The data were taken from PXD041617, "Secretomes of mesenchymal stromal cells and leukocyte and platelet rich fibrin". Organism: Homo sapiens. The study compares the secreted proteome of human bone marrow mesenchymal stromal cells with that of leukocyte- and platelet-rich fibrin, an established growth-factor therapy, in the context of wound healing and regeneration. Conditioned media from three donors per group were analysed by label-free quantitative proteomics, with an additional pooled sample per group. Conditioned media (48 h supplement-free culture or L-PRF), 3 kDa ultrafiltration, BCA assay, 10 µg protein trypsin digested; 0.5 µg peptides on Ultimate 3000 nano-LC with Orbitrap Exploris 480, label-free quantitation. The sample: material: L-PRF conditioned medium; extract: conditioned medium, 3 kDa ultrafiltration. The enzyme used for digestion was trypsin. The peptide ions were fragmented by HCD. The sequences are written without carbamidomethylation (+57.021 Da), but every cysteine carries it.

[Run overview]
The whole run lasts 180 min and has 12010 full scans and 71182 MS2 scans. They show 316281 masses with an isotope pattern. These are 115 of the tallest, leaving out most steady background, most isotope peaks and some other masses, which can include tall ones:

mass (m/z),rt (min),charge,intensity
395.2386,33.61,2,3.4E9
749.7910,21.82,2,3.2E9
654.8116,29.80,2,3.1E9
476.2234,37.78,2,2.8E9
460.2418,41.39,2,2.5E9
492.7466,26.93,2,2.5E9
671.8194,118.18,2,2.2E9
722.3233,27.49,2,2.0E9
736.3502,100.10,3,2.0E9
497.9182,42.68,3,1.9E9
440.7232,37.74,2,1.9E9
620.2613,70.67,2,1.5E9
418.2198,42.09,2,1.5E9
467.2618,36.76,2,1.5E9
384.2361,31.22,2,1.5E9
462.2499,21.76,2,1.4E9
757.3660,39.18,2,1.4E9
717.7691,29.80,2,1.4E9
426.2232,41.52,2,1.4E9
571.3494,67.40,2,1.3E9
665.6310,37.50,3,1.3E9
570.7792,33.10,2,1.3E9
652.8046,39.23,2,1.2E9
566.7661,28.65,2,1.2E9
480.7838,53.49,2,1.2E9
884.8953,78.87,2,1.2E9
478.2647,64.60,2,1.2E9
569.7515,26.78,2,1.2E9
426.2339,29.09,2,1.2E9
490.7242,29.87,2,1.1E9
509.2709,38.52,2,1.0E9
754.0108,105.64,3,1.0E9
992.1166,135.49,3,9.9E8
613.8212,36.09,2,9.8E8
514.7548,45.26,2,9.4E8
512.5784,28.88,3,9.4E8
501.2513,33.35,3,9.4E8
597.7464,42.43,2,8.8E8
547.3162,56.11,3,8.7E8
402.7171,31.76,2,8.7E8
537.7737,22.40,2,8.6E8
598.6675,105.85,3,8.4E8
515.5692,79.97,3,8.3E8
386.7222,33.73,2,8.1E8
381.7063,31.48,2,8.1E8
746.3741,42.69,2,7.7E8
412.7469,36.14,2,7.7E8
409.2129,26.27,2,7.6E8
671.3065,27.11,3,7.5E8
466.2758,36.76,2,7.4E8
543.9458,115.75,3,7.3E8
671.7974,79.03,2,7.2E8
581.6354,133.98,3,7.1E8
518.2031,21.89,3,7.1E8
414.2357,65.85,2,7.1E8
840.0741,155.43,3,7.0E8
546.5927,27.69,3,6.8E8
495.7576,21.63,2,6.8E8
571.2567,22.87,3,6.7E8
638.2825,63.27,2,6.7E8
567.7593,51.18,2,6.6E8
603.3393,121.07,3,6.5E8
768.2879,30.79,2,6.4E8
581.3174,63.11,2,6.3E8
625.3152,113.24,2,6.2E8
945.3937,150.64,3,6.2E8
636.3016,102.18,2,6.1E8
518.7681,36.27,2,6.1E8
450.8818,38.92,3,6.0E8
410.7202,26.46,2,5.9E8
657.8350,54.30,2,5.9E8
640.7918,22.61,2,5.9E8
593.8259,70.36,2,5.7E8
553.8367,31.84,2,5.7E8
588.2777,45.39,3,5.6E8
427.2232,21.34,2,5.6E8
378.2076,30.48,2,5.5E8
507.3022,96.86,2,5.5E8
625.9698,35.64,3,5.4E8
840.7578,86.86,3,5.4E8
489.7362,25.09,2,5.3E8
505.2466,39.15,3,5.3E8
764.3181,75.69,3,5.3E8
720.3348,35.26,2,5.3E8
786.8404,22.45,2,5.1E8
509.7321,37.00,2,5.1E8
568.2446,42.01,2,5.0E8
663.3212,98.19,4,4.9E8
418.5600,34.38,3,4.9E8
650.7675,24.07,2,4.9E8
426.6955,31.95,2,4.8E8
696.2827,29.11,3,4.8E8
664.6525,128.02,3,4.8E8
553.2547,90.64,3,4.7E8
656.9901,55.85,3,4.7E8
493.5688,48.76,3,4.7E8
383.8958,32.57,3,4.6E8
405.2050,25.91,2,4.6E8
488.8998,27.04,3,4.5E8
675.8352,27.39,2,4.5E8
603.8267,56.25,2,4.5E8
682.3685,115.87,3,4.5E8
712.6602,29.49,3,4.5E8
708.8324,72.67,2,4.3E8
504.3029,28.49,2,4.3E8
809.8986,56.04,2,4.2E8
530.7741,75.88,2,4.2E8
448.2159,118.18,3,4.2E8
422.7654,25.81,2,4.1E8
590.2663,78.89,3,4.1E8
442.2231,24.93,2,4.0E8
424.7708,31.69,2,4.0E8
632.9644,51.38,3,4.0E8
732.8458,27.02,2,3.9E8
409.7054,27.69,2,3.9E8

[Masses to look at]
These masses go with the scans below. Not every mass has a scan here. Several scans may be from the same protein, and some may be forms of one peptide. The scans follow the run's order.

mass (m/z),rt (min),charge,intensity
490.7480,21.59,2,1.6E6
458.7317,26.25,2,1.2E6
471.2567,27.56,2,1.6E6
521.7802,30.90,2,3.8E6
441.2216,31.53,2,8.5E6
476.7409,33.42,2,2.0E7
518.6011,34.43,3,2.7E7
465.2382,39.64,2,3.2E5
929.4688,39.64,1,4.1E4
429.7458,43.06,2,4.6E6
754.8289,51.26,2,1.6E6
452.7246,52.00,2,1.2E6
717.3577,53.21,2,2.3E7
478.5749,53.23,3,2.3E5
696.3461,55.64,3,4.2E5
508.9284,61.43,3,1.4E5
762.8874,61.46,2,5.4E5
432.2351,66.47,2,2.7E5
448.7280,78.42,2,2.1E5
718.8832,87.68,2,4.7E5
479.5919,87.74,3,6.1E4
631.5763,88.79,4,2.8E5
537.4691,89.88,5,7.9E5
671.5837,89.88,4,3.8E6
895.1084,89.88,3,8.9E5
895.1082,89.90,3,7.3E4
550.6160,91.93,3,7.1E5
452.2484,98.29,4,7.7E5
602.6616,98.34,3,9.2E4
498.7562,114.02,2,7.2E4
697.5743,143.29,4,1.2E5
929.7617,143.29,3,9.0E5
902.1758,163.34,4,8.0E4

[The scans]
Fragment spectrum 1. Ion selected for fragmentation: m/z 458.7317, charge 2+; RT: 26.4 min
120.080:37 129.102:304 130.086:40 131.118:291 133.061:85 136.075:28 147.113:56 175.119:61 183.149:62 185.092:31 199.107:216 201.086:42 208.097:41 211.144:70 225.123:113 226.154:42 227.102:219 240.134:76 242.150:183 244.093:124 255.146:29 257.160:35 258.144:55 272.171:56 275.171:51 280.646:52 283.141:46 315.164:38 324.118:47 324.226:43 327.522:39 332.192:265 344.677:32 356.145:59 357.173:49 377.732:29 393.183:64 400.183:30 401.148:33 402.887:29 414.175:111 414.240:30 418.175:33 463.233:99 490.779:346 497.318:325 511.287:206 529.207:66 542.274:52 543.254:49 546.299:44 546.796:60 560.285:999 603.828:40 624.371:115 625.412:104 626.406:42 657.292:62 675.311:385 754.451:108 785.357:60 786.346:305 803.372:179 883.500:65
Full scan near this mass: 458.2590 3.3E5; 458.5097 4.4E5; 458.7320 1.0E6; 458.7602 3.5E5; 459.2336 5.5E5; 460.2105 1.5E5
Hits:
1. IQDPMGQK (0.99)
Protein: Filamin-A (FLNA, P21333)
Fragment annotation: {"560.285": "y5", "675.311": "y6", "786.346": "y7-NH3", "129.102": "y1-H2O", "332.192": "y3", "242.150": "b2", "803.372": "y7", "244.093": "internal-QD", "225.123": "b2-NH3", "463.233": "y4", "393.183": "y7-H2O 2+", "785.357": "y7-H2O", "147.113": "y1", "258.144": "y2-NH3", "280.646": "y5 2+", "275.171": "y2", "543.254": "y5-NH3", "357.173": "b3", "130.086": "y1-NH3", "315.164": "y3-NH3", "257.160": "y2-H2O", "401.148": "internal-DPMG"}

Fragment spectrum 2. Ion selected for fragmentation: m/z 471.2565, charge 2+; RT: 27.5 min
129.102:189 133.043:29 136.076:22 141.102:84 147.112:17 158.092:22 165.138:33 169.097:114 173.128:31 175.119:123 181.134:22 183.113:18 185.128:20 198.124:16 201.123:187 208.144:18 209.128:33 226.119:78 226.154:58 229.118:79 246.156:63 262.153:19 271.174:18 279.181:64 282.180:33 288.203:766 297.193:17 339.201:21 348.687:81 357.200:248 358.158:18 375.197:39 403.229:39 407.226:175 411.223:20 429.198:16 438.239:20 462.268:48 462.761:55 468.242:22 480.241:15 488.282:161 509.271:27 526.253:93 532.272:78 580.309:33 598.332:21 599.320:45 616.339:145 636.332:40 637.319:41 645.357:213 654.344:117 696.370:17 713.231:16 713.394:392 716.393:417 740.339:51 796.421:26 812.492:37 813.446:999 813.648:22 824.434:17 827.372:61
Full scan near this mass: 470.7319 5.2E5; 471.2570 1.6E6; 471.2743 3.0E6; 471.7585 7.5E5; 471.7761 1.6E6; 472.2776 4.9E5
Hits:
1. VEPQLEAR (0.99)
Protein: Filamin-A (FLNA, P21333)
Fragment annotation: {"713.394": "y6", "357.200": "y6 2+", "201.123": "a2", "488.282": "y4", "616.339": "y5", "175.119": "y1", "348.687": "y6-NH3 2+", "229.118": "b2", "246.156": "y2", "599.320": "y5-NH3", "375.197": "y3", "158.092": "y1-NH3", "468.242": "internal-EPQL", "598.332": "y5-H2O", "339.201": "internal-PQL"}

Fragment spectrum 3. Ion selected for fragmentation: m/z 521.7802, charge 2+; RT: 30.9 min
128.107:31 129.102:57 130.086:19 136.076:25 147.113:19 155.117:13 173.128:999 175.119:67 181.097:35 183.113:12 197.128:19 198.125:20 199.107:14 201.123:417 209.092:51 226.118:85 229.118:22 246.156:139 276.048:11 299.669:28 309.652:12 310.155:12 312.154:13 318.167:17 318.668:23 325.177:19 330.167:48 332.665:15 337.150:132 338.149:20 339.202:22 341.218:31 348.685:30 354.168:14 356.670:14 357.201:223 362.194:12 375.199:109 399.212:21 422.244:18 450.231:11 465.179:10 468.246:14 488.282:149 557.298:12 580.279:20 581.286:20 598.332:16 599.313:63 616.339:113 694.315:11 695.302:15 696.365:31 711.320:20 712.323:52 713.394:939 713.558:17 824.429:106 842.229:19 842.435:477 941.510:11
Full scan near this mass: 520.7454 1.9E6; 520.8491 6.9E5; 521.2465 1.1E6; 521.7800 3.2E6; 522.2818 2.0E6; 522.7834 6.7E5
Against scan 2, the neutral mass is about 101.05 Da heavier. The peaks in common include that scan's y1, y2, y3, y4, y5, y6 and y6 2+. Moved by the same mass: that scan's b2 to 330.167 (b3 here).
Hits:
1. TVEPQLEAR (0.99)
Protein: Filamin-A (FLNA, P21333)
Fragment annotation: {"173.128": "a2", "713.394": "y6", "842.435": "y7", "201.123": "b2", "357.201": "y6 2+", "488.282": "y4", "246.156": "y2", "616.339": "y5", "375.199": "y3", "824.429": "y7-H2O", "226.118": "internal-PQ", "175.119": "y1", "599.313": "y5-NH3", "330.167": "b3", "696.365": "y6-NH3", "348.685": "y6-NH3 2+", "299.669": "y5-H2O 2+", "339.202": "internal-PQL", "229.118": "internal-VE", "198.125": "internal-PQ-CO", "598.332": "y5-H2O", "468.246": "internal-EPQL", "312.154": "b3-H2O", "183.113": "b2-H2O", "941.510": "y8"}

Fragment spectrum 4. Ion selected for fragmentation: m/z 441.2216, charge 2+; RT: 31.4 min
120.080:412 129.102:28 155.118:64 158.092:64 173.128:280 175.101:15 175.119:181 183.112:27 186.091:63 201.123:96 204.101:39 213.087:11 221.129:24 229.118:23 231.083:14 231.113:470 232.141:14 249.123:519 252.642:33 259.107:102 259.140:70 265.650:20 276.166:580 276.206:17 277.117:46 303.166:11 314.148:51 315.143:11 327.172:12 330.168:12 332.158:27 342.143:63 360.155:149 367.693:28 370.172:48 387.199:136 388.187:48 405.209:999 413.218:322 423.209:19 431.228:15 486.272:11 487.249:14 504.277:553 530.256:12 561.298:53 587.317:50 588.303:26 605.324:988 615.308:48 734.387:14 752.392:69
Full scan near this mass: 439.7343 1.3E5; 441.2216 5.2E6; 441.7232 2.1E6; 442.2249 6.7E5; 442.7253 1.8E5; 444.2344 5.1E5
Hits:
1. EFTVETR (0.99)
Protein: Filamin-A (FLNA, P21333)
Fragment annotation: {"405.209": "y3", "605.324": "y5", "276.166": "y2", "504.277": "y4", "249.123": "a2", "120.080": "imm F", "173.128": "internal-TV-CO", "175.119": "y1", "360.155": "b3-H2O", "387.199": "y3-H2O", "259.107": "b2-H2O", "201.123": "internal-TV", "259.140": "y2-NH3", "752.392": "y6", "158.092": "y1-NH3", "587.317": "y5-H2O", "388.187": "y3-NH3", "277.117": "b2", "252.642": "y4 2+", "367.693": "y6-H2O 2+", "183.112": "internal-TV-H2O", "588.303": "y5-NH3", "229.118": "internal-VE", "487.249": "y4-NH3", "734.387": "y6-H2O", "330.168": "internal-TVE", "486.272": "y4-H2O", "303.166": "y5 2+"}

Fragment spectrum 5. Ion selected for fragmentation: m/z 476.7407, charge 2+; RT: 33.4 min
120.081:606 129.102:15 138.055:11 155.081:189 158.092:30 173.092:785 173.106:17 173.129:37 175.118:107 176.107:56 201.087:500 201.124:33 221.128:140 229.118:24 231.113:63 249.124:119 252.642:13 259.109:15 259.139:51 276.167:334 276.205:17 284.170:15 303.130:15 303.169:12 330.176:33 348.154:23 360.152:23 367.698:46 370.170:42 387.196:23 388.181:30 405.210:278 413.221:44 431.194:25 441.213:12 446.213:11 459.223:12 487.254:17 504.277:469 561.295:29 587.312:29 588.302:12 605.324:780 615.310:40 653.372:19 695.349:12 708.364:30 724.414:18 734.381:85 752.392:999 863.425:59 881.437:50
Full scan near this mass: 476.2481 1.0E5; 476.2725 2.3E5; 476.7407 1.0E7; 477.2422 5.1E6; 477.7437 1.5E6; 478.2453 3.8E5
Compared with scan 4, this peptide measures about 71.04 Da heavier. Shared peaks include scan 4's y1, y2, y3, y4, y4 2+, y5, y5 2+ and y6. Moved by the same mass: that scan's b2 to 348.154 (b3 here).
Hits:
1. AEFTVETR (0.99)
Protein: Filamin-A (FLNA, P21333)
Fragment annotation: {"752.392": "y6", "173.092": "a2", "605.324": "y5", "120.081": "imm F", "201.087": "b2", "504.277": "y4", "276.167": "y2", "405.210": "y3", "221.128": "internal-FT-CO", "249.124": "internal-FT", "175.118": "y1", "734.381": "y6-H2O", "231.113": "internal-FT-H2O", "863.425": "y7-H2O", "259.139": "y2-NH3", "881.437": "y7", "367.698": "y6-H2O 2+", "173.129": "internal-TV-CO", "201.124": "internal-TV", "158.092": "y1-NH3", "388.181": "y3-NH3", "587.312": "y5-H2O", "431.194": "b4-H2O", "229.118": "internal-VE", "348.154": "b3", "387.196": "y3-H2O", "487.254": "y4-NH3", "252.642": "y4 2+", "303.169": "y5 2+", "588.302": "y5-NH3"}

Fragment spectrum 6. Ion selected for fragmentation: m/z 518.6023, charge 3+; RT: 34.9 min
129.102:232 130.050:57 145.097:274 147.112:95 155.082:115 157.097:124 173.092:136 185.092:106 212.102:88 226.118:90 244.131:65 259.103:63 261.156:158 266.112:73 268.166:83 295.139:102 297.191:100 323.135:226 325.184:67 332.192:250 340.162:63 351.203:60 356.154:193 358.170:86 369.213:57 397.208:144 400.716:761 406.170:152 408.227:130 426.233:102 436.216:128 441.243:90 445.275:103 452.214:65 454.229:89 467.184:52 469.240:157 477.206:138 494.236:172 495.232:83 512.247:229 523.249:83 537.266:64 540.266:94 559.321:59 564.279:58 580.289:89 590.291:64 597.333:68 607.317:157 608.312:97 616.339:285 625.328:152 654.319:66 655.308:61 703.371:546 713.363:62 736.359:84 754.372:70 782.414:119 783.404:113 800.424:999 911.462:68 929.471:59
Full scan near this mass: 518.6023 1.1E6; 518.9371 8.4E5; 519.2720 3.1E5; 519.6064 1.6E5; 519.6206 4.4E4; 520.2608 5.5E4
Hits:
1. TAQGPGLEPSGNIANK (0.99)
Protein: Filamin-A (FLNA, P21333)
Fragment annotation: {"800.424": "y8", "400.716": "y8 2+", "703.371": "y7", "616.339": "y6", "145.097": "a2", "332.192": "y3", "129.102": "y1-H2O", "512.247": "b6", "356.154": "internal-PSGN", "494.236": "b6-H2O", "261.156": "y2", "607.317": "b7-H2O", "469.240": "internal-PSGNI", "625.328": "b7", "397.208": "internal-PGLE", "173.092": "b2", "157.097": "internal-PS-CO", "782.414": "y8-H2O", "155.082": "b2-H2O", "783.404": "y8-NH3", "185.092": "internal-PS", "445.275": "y4", "147.112": "y1", "212.102": "internal-GPG", "358.170": "b4", "736.359": "b8-H2O", "268.166": "internal-PGL", "754.372": "b8", "597.333": "a7", "911.462": "y9-H2O", "325.184": "internal-GPGL", "244.131": "y2-NH3", "259.103": "internal-SGN", "340.162": "b4-H2O", "559.321": "y5", "929.471": "y9"}

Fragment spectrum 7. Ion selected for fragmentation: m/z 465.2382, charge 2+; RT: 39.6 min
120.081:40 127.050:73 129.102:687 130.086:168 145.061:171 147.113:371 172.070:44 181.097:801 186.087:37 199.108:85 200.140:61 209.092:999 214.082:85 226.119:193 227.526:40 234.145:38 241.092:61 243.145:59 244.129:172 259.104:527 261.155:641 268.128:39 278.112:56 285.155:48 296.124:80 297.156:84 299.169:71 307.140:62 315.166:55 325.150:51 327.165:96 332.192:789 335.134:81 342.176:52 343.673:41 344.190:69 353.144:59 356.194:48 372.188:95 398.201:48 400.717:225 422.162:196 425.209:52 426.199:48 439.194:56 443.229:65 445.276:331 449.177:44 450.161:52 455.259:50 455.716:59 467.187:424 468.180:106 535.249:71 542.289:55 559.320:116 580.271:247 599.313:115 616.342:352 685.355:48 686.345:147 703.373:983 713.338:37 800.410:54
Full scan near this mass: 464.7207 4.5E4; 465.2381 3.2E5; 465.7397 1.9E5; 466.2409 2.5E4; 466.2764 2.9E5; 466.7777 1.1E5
Against scan 6, the neutral mass is about 624.32 Da lighter. The peaks in common include scan 6's y1, y2, y3, y4, y5, y6, y7 and y8 2+.
Hits:
1. EPSGNIANK (0.99)
Protein: Filamin-A (FLNA, P21333)
Fragment annotation: {"209.092": "b2-H2O", "703.373": "y7", "332.192": "y3", "129.102": "y1-H2O", "261.155": "y2", "259.104": "internal-SGN", "467.187": "b5-H2O", "147.113": "y1", "616.342": "y6", "445.276": "y4", "580.271": "b6-H2O", "400.717": "y8 2+", "244.129": "y2-NH3", "145.061": "internal-SG", "130.086": "y1-NH3", "686.345": "y7-NH3", "559.320": "y5", "599.313": "y6-NH3", "372.188": "internal-SGNI", "199.108": "a2", "296.124": "b3-H2O", "127.050": "internal-SG-H2O", "299.169": "internal-NIA", "241.092": "internal-SGN-H2O", "243.145": "y2-H2O", "353.144": "b4-H2O", "315.166": "y3-NH3", "542.289": "y5-NH3", "685.355": "y7-H2O", "356.194": "internal-GNIA", "285.155": "internal-GNI", "172.070": "internal-GN", "343.673": "y7-NH3 2+", "186.087": "internal-AN"}

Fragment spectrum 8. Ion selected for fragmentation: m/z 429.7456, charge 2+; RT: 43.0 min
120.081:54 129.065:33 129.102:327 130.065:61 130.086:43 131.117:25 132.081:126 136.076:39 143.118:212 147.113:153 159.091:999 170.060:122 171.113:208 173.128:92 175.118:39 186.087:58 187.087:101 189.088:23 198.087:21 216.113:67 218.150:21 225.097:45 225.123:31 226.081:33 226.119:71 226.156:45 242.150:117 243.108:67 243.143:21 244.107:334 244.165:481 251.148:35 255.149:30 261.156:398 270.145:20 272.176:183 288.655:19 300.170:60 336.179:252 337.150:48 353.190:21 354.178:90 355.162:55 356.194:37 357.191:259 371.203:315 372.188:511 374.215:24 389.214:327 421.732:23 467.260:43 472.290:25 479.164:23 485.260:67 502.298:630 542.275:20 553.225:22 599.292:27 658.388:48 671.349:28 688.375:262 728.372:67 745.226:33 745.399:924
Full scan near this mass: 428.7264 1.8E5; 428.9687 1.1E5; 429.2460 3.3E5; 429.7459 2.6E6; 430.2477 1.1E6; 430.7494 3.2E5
Hits:
1. LGWIQNK (0.99)
Protein: Filamin-A (FLNA, P21333) (or a close relative)
Fragment annotation: {"159.091": "imm W", "745.399": "y6", "502.298": "y4", "372.188": "y3-NH3", "261.156": "y2", "244.107": "internal-GW", "129.102": "y1-H2O", "389.214": "y3", "371.203": "y3-H2O", "688.375": "y5", "357.191": "b3", "336.179": "y5-NH3 2+", "143.118": "a2", "171.113": "b2", "272.176": "internal-WI-CO", "147.113": "y1", "242.150": "internal-IQ", "243.108": "internal-QN", "728.372": "y6-NH3", "216.113": "internal-GW-CO", "300.170": "internal-WI", "130.086": "y1-NH3", "356.194": "internal-IQN", "671.349": "y5-NH3", "243.143": "y4-NH3 2+", "542.275": "internal-WIQN"}

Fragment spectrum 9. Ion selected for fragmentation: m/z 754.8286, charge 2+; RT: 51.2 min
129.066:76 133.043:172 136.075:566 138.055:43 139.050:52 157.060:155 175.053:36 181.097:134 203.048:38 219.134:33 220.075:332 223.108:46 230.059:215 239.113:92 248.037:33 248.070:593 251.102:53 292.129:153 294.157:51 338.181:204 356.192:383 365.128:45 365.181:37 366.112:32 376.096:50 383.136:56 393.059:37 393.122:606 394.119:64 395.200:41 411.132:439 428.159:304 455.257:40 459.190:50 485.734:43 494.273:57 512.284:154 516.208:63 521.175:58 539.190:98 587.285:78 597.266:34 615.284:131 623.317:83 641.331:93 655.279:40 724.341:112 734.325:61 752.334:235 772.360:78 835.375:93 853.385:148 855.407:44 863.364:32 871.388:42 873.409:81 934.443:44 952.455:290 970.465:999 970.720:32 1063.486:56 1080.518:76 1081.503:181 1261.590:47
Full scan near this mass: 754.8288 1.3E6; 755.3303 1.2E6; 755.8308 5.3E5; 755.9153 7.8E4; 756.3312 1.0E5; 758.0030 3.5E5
Hits:
1. CSYQPTMEGVHTV (0.99)
Protein: Filamin-A (FLNA, P21333)
Fragment annotation: {"970.465": "y9", "393.122": "b3-H2O", "248.070": "b2", "136.075": "imm Y", "411.132": "b3", "356.192": "y3", "220.075": "a2", "952.455": "y9-H2O", "230.059": "b2-H2O", "338.181": "y3-H2O", "1081.503": "y10-NH3", "133.043": "a1", "512.284": "y5", "292.129": "internal-YQ", "615.284": "internal-PTMEGV", "539.190": "b4", "641.331": "y6", "239.113": "internal-HT", "623.317": "y6-H2O", "873.409": "y8", "772.360": "y7", "1080.518": "y10-H2O", "516.208": "internal-PTMEG", "521.175": "b4-H2O", "494.273": "y5-H2O", "383.136": "a3", "251.102": "internal-SY", "294.157": "internal-GVH", "459.190": "internal-PTME", "1261.590": "y11", "223.108": "internal-SY-CO", "855.407": "y8-H2O", "485.734": "y9 2+", "395.200": "internal-GVHT", "455.257": "y4", "219.134": "y2"}

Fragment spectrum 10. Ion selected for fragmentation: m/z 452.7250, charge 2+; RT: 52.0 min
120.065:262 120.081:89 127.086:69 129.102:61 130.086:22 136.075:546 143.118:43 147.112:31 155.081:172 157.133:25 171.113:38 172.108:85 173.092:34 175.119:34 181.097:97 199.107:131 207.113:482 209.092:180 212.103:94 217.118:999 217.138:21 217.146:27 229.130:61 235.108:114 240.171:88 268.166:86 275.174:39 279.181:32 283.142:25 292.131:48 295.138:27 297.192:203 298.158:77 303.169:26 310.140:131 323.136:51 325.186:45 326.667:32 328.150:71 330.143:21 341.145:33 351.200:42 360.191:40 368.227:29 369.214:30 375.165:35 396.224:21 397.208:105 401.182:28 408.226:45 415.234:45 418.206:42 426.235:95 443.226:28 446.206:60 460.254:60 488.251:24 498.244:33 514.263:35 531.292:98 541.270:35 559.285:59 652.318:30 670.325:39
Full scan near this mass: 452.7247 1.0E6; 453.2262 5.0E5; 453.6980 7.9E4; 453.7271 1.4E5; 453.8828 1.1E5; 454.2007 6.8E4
Hits:
1. AYGPGIEPT (0.99)
Protein: Filamin-A (FLNA, P21333)
Fragment annotation: {"217.118": "y2", "136.075": "imm Y", "207.113": "a2", "120.065": "y1", "155.081": "internal-GP", "199.107": "y2-H2O", "235.108": "b2", "397.208": "internal-PGIE", "531.292": "a6", "212.103": "internal-GPG", "268.166": "internal-PGI", "328.150": "y3-H2O", "127.086": "internal-GP-CO", "446.206": "b5", "559.285": "b6", "292.131": "b3", "325.186": "internal-GPGI", "143.118": "internal-GI-CO", "418.206": "a5", "670.325": "b7-H2O", "171.113": "internal-GI", "375.165": "internal-YGPG", "541.270": "b6-H2O", "652.318": "y7-H2O"}

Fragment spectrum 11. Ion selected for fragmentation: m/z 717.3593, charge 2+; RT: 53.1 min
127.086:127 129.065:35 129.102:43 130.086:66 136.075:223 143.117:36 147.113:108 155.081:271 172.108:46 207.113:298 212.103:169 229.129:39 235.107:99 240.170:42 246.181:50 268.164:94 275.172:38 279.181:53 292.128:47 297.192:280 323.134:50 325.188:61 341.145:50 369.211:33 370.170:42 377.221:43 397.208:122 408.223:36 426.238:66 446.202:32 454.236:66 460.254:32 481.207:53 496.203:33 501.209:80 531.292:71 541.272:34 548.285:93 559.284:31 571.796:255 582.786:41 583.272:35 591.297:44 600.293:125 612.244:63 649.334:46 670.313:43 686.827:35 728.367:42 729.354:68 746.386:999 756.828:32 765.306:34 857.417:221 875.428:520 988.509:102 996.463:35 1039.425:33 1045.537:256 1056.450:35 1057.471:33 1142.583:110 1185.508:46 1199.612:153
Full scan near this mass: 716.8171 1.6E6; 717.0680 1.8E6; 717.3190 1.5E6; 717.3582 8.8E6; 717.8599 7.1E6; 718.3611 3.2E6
Relative to scan 10, this peptide measures about 529.27 Da heavier. The peaks in common include that scan's b2, b3, b5 and b6. Moved by the same mass: that scan's y1 to 649.334 (y6 here), y2 to 746.386 (y7 here).
Hits:
1. AYGPGIEPTGNMVK (0.99)
Protein: Filamin-A (FLNA, P21333)
Fragment annotation: {"746.386": "y7", "875.428": "y8", "207.113": "a2", "155.081": "internal-GP", "1045.537": "y10", "571.796": "y11 2+", "136.075": "imm Y", "857.417": "y8-H2O", "212.103": "internal-GPG", "1199.612": "y12", "127.086": "internal-GP-CO", "397.208": "internal-PGIE", "1142.583": "y11", "147.113": "y1", "988.509": "y9", "235.107": "b2", "268.164": "internal-PGI", "548.285": "y5", "501.209": "internal-PTGNM", "531.292": "a6", "729.354": "y7-NH3", "130.086": "y1-NH3", "325.188": "internal-GPGI", "246.181": "y2", "292.128": "b3", "649.334": "y6", "591.297": "y12-H2O 2+", "670.313": "b7-H2O", "377.221": "y3", "129.102": "y1-H2O", "728.367": "y7-H2O", "370.170": "internal-PTGN", "541.272": "b6-H2O", "446.202": "b5", "559.284": "b6"}

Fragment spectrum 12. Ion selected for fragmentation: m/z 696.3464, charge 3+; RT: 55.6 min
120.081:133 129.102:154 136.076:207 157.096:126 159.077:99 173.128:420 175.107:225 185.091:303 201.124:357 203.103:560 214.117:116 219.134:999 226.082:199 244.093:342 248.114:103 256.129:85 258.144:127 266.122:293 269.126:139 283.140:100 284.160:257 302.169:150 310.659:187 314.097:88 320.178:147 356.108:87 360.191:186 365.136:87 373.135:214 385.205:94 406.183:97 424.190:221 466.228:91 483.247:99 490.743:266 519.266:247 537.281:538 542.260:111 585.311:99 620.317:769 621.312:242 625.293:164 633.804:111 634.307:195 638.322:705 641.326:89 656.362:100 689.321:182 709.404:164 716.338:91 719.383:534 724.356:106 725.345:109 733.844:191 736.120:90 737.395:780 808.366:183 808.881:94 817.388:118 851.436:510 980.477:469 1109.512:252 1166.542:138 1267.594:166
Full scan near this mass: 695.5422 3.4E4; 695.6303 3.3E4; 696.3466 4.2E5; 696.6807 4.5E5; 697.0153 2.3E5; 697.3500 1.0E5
Hits:
1. HQGTITVNEEGTQATTVTTV (0.99)
Protein: Heparin cofactor 2 (SERPIND1, P05546)
Fragment annotation: {"219.134": "y2", "737.395": "b7", "620.317": "b6-H2O", "638.322": "b6", "203.103": "internal-TT", "537.281": "b5", "719.383": "b7-H2O", "851.436": "b8", "980.477": "b9", "201.124": "y2-H2O", "244.093": "internal-NE", "185.091": "internal-TT-H2O", "266.122": "b2", "490.743": "b9 2+", "1109.512": "b10", "519.266": "b5-H2O", "175.107": "internal-TT-CO", "424.190": "b4", "373.135": "internal-NEE", "226.082": "internal-NE-H2O", "634.307": "b12 2+", "733.844": "b14 2+", "310.659": "b6-H2O 2+", "360.191": "b7-H2O 2+", "689.321": "b13-H2O 2+", "1267.594": "b12", "625.293": "b12-H2O 2+", "302.169": "y3-H2O", "320.178": "y3", "1166.542": "b11", "214.117": "internal-VN", "725.345": "b14-NH3 2+", "248.114": "b2-H2O", "159.077": "internal-GT", "406.183": "b4-H2O"}

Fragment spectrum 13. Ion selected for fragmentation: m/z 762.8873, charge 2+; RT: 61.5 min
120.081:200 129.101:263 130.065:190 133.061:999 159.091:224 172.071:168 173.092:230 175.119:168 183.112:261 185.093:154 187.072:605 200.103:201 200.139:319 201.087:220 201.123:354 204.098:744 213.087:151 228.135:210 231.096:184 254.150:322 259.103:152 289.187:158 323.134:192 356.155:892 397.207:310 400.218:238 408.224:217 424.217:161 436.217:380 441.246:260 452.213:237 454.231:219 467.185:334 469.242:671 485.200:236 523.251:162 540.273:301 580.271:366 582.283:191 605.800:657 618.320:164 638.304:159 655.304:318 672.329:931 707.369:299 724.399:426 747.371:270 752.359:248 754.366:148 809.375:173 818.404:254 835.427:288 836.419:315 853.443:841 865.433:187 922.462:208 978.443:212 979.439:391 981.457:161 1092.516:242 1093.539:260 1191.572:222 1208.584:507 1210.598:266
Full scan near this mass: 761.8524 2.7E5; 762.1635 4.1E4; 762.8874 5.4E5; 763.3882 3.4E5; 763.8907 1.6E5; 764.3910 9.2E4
Hits:
1. VTAQGPGLEPSGNIAN (0.90)
Protein: Filamin-A (FLNA, P21333)
Fragment annotation: {"133.061": "y1", "672.329": "y7", "356.155": "internal-PSGN", "853.443": "b9", "204.098": "y2", "469.242": "internal-PSGNI", "187.072": "y2-NH3", "1208.584": "b13", "724.399": "b8", "201.123": "b2", "254.150": "b3-H2O", "655.304": "y7-NH3", "836.419": "b9-NH3", "397.207": "internal-PGLE", "540.273": "internal-PSGNIA", "707.369": "b8-NH3", "835.427": "b9-H2O", "183.112": "b2-H2O", "400.218": "b4", "1191.572": "b13-NH3", "259.103": "internal-SGN", "754.366": "prec-NH3 2+"}

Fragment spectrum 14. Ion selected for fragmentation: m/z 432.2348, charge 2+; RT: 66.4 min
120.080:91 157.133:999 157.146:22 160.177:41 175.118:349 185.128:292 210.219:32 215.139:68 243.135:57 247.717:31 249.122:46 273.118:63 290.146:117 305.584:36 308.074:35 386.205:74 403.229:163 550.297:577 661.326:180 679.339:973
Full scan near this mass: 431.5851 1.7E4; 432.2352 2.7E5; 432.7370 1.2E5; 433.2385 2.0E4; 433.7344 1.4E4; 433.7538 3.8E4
Hits:
1. ALEFLDR (0.99)
Protein: Filamin-A (FLNA, P21333) (or a close relative)
Fragment annotation: {"157.133": "a2", "679.339": "y5", "550.297": "y4", "175.118": "y1", "185.128": "b2", "661.326": "y5-H2O", "403.229": "y3", "290.146": "y2", "120.080": "imm F", "386.205": "y3-NH3", "215.139": "internal-LE-CO", "273.118": "y2-NH3", "243.135": "internal-LE"}

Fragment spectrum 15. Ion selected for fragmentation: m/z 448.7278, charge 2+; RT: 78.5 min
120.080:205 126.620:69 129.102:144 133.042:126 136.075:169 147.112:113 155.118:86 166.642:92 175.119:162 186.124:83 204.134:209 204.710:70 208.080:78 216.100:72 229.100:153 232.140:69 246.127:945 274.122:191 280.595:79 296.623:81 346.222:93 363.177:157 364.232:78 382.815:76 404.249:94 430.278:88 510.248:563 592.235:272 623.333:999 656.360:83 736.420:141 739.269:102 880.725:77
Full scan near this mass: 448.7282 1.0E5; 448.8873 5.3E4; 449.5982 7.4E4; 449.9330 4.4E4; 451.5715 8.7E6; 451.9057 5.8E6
Hits:
1. CLLFMGR (0.99)
Protein: Heparin cofactor 2 (SERPIND1, P05546)
Fragment annotation: {"623.333": "y5", "246.127": "a2", "510.248": "y4", "120.080": "imm F", "274.122": "b2", "175.119": "y1", "363.177": "y3", "736.420": "y6", "133.042": "a1", "232.140": "y2"}

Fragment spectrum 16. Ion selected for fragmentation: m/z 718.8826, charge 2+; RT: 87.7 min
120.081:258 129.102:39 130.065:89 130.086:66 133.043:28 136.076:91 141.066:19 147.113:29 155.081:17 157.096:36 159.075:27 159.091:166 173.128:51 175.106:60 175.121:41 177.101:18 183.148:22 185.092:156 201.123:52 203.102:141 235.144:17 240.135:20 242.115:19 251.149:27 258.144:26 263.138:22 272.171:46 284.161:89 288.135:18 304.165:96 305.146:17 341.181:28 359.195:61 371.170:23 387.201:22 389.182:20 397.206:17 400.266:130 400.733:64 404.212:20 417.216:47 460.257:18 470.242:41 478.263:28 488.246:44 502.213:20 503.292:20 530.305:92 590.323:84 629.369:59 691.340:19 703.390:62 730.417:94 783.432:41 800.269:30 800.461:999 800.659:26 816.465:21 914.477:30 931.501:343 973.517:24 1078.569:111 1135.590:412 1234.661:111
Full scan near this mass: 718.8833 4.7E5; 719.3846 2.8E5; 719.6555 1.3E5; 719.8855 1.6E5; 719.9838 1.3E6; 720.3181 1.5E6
Hits:
1. TTVGFMPLSTQVR (0.99)
Protein: Heparin cofactor 2 (SERPIND1, P05546)
Fragment annotation: {"800.461": "y7", "1135.590": "y10", "931.501": "y8", "120.081": "imm F", "185.092": "b2-H2O", "203.102": "b2", "1078.569": "y9", "1234.661": "y11", "304.165": "internal-VGF", "284.161": "b3-H2O", "590.323": "y5", "400.733": "y7 2+", "359.195": "b4", "175.106": "a2", "201.123": "internal-TV", "173.128": "internal-TV-CO", "488.246": "b5-H2O", "783.432": "y7-NH3", "175.121": "y1", "129.102": "internal-VG-CO", "157.096": "internal-VG", "914.477": "y8-NH3", "341.181": "b4-H2O", "258.144": "internal-TVG", "503.292": "y4", "240.135": "internal-TVG-H2O"}

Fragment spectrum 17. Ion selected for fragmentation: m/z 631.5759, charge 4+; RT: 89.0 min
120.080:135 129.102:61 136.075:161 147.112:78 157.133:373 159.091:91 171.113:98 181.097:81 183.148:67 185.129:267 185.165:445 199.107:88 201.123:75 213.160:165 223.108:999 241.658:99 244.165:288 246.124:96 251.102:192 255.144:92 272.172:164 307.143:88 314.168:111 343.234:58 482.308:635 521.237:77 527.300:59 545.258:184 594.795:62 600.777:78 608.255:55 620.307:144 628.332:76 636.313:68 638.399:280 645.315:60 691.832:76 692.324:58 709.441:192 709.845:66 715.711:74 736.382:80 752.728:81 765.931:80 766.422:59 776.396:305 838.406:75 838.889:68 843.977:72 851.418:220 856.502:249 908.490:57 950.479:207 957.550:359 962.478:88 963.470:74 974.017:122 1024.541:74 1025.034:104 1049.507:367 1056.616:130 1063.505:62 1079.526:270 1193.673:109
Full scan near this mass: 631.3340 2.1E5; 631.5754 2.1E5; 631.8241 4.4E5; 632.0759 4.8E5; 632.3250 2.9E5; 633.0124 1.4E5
Hits:
1. SYQPTMEGVHTVHVTFAGVPIPR (0.99)
Protein: Filamin-A (FLNA, P21333)
Fragment annotation: {"223.108": "a2", "482.308": "y4", "957.550": "y9", "638.399": "y6", "856.502": "y8", "251.102": "b2", "709.441": "y7", "272.172": "y2", "136.075": "imm Y", "120.080": "imm F", "1056.616": "y10", "974.017": "y18 2+", "1193.673": "y11", "1025.034": "y19 2+ isotope", "241.658": "y4 2+", "171.113": "internal-PT-CO", "255.144": "y2-NH3", "199.107": "internal-PT", "181.097": "internal-PT-H2O", "765.931": "y14 2+", "201.123": "internal-TV", "715.711": "y20 3+", "1024.541": "y19 2+", "843.977": "y16 2+", "908.490": "y17 2+"}

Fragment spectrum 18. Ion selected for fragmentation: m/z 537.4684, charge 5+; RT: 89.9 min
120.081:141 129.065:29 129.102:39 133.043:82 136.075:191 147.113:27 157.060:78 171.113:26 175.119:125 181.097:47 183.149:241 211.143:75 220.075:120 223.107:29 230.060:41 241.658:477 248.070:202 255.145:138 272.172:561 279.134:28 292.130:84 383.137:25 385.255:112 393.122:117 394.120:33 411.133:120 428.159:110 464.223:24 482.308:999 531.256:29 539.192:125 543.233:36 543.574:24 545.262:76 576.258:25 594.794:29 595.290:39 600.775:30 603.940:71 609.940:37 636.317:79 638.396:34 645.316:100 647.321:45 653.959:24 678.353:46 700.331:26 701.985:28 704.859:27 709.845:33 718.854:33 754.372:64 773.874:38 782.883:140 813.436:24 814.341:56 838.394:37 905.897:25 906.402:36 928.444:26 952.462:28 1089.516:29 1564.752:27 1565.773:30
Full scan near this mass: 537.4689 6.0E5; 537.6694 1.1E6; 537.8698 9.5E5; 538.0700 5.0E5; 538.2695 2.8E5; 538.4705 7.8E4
Relative to scan 17, the neutral mass is about 160.03 Da heavier. Shared peaks include scan 17's y2, y4, y4 2+ and y6. Shifted by that mass: that scan's b2 to 411.133 (b3 here).
Hits:
1. CSYQPTMEGVHTVHVTFAGVPIPR (0.90)
Protein: Filamin-A (FLNA, P21333)
Fragment annotation: {"482.308": "y4", "272.172": "y2", "241.658": "y4 2+", "183.149": "internal-PI-CO", "248.070": "b2", "136.075": "imm Y", "120.081": "imm F", "255.145": "y2-NH3", "175.119": "y1", "539.192": "b4", "220.075": "a2", "411.133": "b3", "393.122": "b3-H2O", "385.255": "y3", "292.130": "internal-YQ", "133.043": "a1", "211.143": "internal-PI", "230.060": "b2-H2O", "609.940": "b16 3+", "543.233": "b14 3+", "906.402": "b16-NH3 2+ isotope", "638.396": "y6", "129.065": "internal-AG", "905.897": "b16-NH3 2+", "576.258": "b15 3+", "383.137": "a3"}

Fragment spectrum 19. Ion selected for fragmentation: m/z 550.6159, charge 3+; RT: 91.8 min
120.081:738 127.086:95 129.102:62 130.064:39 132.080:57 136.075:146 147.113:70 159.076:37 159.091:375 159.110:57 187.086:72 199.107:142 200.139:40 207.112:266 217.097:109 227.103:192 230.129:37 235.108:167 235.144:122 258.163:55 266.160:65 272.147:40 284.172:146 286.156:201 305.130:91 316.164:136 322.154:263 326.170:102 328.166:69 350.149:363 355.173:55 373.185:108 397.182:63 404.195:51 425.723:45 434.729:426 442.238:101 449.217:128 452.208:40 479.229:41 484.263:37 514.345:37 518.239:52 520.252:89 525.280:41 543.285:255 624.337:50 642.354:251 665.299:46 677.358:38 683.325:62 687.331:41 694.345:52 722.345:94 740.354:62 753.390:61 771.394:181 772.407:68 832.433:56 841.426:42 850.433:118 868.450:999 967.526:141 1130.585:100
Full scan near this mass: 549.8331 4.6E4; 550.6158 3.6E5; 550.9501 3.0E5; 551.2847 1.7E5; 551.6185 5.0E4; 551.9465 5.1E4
Hits:
1. FSVWYVPEVTGTHK (0.99)
Protein: Filamin-A (FLNA, P21333)
Fragment annotation: {"868.450": "y8", "120.081": "imm F", "434.729": "y8 2+", "159.091": "imm W", "350.149": "internal-WY", "207.112": "a2", "322.154": "internal-WY-CO", "543.285": "y5", "642.354": "y6", "286.156": "internal-VW", "227.103": "internal-PE", "771.394": "y7", "235.108": "b2", "136.075": "imm Y", "284.172": "y2", "199.107": "internal-PE-CO", "967.526": "y9", "316.164": "b3-H2O", "449.217": "internal-VWY", "850.433": "y8-H2O", "217.097": "b2-H2O", "373.185": "internal-SVW", "326.170": "internal-VPE", "442.238": "y4", "1130.585": "y10", "520.252": "b4", "147.113": "y1", "266.160": "y2-H2O", "397.182": "internal-TGTH", "683.325": "b5", "129.102": "y1-H2O", "753.390": "y7-H2O", "355.173": "internal-SVW-H2O", "624.337": "y6-H2O", "665.299": "b5-H2O", "425.723": "y8-H2O 2+", "525.280": "y5-H2O", "272.147": "y5 2+", "159.076": "internal-TG", "484.263": "y9 2+"}

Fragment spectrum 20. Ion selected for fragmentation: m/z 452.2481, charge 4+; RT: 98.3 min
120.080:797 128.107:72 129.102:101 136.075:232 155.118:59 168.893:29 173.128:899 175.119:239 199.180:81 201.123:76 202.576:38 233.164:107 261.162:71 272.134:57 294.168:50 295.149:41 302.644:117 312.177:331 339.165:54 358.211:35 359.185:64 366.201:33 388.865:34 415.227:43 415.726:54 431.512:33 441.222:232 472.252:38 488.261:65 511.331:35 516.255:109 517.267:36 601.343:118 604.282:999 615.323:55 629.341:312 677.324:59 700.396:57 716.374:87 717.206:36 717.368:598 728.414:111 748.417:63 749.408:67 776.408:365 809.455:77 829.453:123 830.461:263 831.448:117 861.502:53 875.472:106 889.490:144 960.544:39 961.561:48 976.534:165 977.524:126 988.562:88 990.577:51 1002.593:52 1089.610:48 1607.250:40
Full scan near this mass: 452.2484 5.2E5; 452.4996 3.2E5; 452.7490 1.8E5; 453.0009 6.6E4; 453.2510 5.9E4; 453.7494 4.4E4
Hits:
1. TVDRPFLFLIYEHR (0.99)
Protein: Heparin cofactor 2 (SERPIND1, P05546)
Fragment annotation: {"604.282": "y4", "173.128": "a2", "120.080": "imm F", "717.368": "y5", "312.177": "y2", "830.461": "y6", "175.119": "y1", "136.075": "imm Y", "441.222": "y3", "976.534": "b8", "977.524": "y7", "829.453": "b7", "302.644": "y4 2+", "516.255": "internal-DRPF", "716.374": "b6", "201.123": "b2", "359.185": "y5 2+", "272.134": "internal-DR", "415.726": "y6 2+", "294.168": "y2-H2O", "1089.610": "b9", "415.227": "b7 2+", "295.149": "y2-NH3", "472.252": "b4", "358.211": "internal-PFL"}

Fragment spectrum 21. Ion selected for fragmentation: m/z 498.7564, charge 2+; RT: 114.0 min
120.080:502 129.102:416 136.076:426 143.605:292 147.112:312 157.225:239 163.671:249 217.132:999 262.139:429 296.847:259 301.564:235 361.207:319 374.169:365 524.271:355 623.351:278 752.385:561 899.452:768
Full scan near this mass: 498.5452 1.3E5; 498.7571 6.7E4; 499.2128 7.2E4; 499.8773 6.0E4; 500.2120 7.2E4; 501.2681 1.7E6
Hits:
1. PFEVYVDK (0.99)
Protein: Filamin-A (FLNA, P21333)
Fragment annotation: {"217.132": "a2", "899.452": "y7", "752.385": "y6", "120.080": "imm F", "262.139": "y2", "136.076": "imm Y", "129.102": "y1-H2O", "374.169": "b3", "524.271": "y4", "361.207": "y3", "147.112": "y1", "623.351": "y5"}

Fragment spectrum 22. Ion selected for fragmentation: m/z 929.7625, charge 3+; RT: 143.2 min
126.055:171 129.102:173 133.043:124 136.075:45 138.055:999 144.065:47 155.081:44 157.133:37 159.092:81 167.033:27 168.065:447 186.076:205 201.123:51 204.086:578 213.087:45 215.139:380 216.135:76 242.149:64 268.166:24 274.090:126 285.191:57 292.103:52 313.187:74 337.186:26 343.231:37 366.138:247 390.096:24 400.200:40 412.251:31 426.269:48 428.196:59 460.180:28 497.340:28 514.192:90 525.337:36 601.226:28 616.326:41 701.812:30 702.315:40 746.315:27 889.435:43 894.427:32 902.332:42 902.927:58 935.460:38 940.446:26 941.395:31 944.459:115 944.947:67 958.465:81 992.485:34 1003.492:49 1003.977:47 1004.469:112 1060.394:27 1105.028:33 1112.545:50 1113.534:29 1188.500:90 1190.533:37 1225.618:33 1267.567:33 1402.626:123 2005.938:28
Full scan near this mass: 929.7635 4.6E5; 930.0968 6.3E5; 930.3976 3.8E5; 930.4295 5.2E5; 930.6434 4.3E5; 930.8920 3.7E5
Hits:
1. ALGALVDSCAPGLCPDWDSWDASKPV (0.99)
Protein: Filamin-A (FLNA, P21333)
Fragment annotation: {"215.139": "y2", "133.043": "imm C(cam)", "1402.626": "y12", "1004.469": "y9", "514.192": "internal-PDWD", "958.465": "b10", "159.092": "imm W", "313.187": "b4", "242.149": "b3", "428.196": "internal-PGLC", "285.191": "a4", "1112.545": "b12", "426.269": "b5", "889.435": "y8", "616.326": "y6", "702.315": "y12 2+ isotope", "343.231": "y3", "157.133": "a2", "1190.533": "y10", "525.337": "b6", "1225.618": "b13", "412.251": "y4-H2O", "701.812": "y12 2+", "460.180": "internal-SWDA", "601.226": "internal-PDWDS", "497.340": "a6", "940.446": "b10-H2O", "268.166": "internal-PGL"}

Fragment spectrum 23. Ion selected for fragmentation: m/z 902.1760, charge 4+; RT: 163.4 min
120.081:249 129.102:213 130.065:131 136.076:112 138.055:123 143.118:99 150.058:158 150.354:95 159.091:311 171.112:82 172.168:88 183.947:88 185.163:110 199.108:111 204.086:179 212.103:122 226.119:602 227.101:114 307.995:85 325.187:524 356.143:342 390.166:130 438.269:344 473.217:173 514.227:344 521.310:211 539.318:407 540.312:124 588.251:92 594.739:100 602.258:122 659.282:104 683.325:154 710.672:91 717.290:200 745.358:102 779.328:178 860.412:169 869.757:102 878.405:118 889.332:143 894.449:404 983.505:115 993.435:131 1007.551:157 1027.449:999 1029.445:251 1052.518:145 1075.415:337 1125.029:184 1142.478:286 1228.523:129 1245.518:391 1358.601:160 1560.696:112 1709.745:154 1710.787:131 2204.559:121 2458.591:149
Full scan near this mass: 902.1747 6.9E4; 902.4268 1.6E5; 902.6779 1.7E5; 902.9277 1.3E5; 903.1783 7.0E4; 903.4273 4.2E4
Hits:
1. EAMQQADDWLGIPQVITPEEIVDPNVDEHSVM (0.90)
Protein: Filamin-A (FLNA, P21333)
Fragment annotation: {"1027.449": "y9", "325.187": "internal-PQV", "539.318": "internal-PQVIT", "1245.518": "b11", "514.227": "y9 2+", "438.269": "internal-IPQV", "356.143": "internal-PEE", "1075.415": "b9", "159.091": "imm W", "1142.478": "y10", "717.290": "y6", "473.217": "y4", "1358.601": "b12", "150.058": "y1", "683.325": "internal-PEEIVD", "889.332": "b8", "602.258": "y5", "659.282": "b6", "588.251": "b5"}

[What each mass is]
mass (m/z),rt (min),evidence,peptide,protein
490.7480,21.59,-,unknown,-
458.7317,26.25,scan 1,IQDPMGQK,FLNA
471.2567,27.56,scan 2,VEPQLEAR,FLNA
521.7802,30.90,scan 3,TVEPQLEAR,FLNA
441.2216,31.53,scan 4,EFTVETR,FLNA
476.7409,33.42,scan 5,AEFTVETR,FLNA
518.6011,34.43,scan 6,TAQGPGLEPSGNIANK,FLNA
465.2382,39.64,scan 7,EPSGNIANK,FLNA
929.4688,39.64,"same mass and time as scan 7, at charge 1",EPSGNIANK,FLNA
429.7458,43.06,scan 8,LGWIQNK,FLNA (or a close relative)
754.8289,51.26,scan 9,CSYQPTMEGVHTV,FLNA
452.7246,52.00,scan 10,AYGPGIEPT,FLNA
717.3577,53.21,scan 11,AYGPGIEPTGNMVK,FLNA
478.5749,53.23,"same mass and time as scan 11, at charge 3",AYGPGIEPTGNMVK,FLNA
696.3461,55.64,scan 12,HQGTITVNEEGTQATTVTTV,SERPIND1
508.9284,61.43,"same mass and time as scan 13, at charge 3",VTAQGPGLEPSGNIAN,FLNA
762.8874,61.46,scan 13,VTAQGPGLEPSGNIAN,FLNA
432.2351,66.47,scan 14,ALEFLDR,FLNA (or a close relative)
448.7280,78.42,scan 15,CLLFMGR,SERPIND1
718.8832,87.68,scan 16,TTVGFMPLSTQVR,SERPIND1
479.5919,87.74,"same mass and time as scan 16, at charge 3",TTVGFMPLSTQVR,SERPIND1
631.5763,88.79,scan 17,SYQPTMEGVHTVHVTFAGVPIPR,FLNA
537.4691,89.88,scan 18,CSYQPTMEGVHTVHVTFAGVPIPR,FLNA
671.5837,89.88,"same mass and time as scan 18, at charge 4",CSYQPTMEGVHTVHVTFAGVPIPR,FLNA
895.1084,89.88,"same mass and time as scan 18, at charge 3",CSYQPTMEGVHTVHVTFAGVPIPR,FLNA
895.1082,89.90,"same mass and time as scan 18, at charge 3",CSYQPTMEGVHTVHVTFAGVPIPR,FLNA
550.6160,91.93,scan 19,FSVWYVPEVTGTHK,FLNA
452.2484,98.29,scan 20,TVDRPFLFLIYEHR,SERPIND1
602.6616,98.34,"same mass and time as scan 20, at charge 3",TVDRPFLFLIYEHR,SERPIND1
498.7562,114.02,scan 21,PFEVYVDK,FLNA
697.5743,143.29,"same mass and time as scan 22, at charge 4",ALGALVDSCAPGLCPDWDSWDASKPV,FLNA
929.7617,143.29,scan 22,ALGALVDSCAPGLCPDWDSWDASKPV,FLNA
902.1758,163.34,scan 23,EAMQQADDWLGIPQVITPEEIVDPNVDEHSVM,FLNA

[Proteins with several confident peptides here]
- Scans 1, 2, 3, 4, 5, 6, 7, 8, 9, 10, 11, 13, 14, 17, 18, 19, 21, 22 and 23: 19 peptides of Filamin-A (FLNA, P21333). These scans cover residues 110-116, 173-179, 197-222, 227-258, 286-299, 302-309, 342-355, 369-376, 384-400, 420-427, 429-437 and 444-467 of its 2647 residues. 2 of the peptides could also come from a close relative.
- Scans 12, 15, 16 and 20: 4 peptides of Heparin cofactor 2 (SERPIND1, P05546). These scans cover residues 439-468, 470-483 and 486-492 of its 499 residues.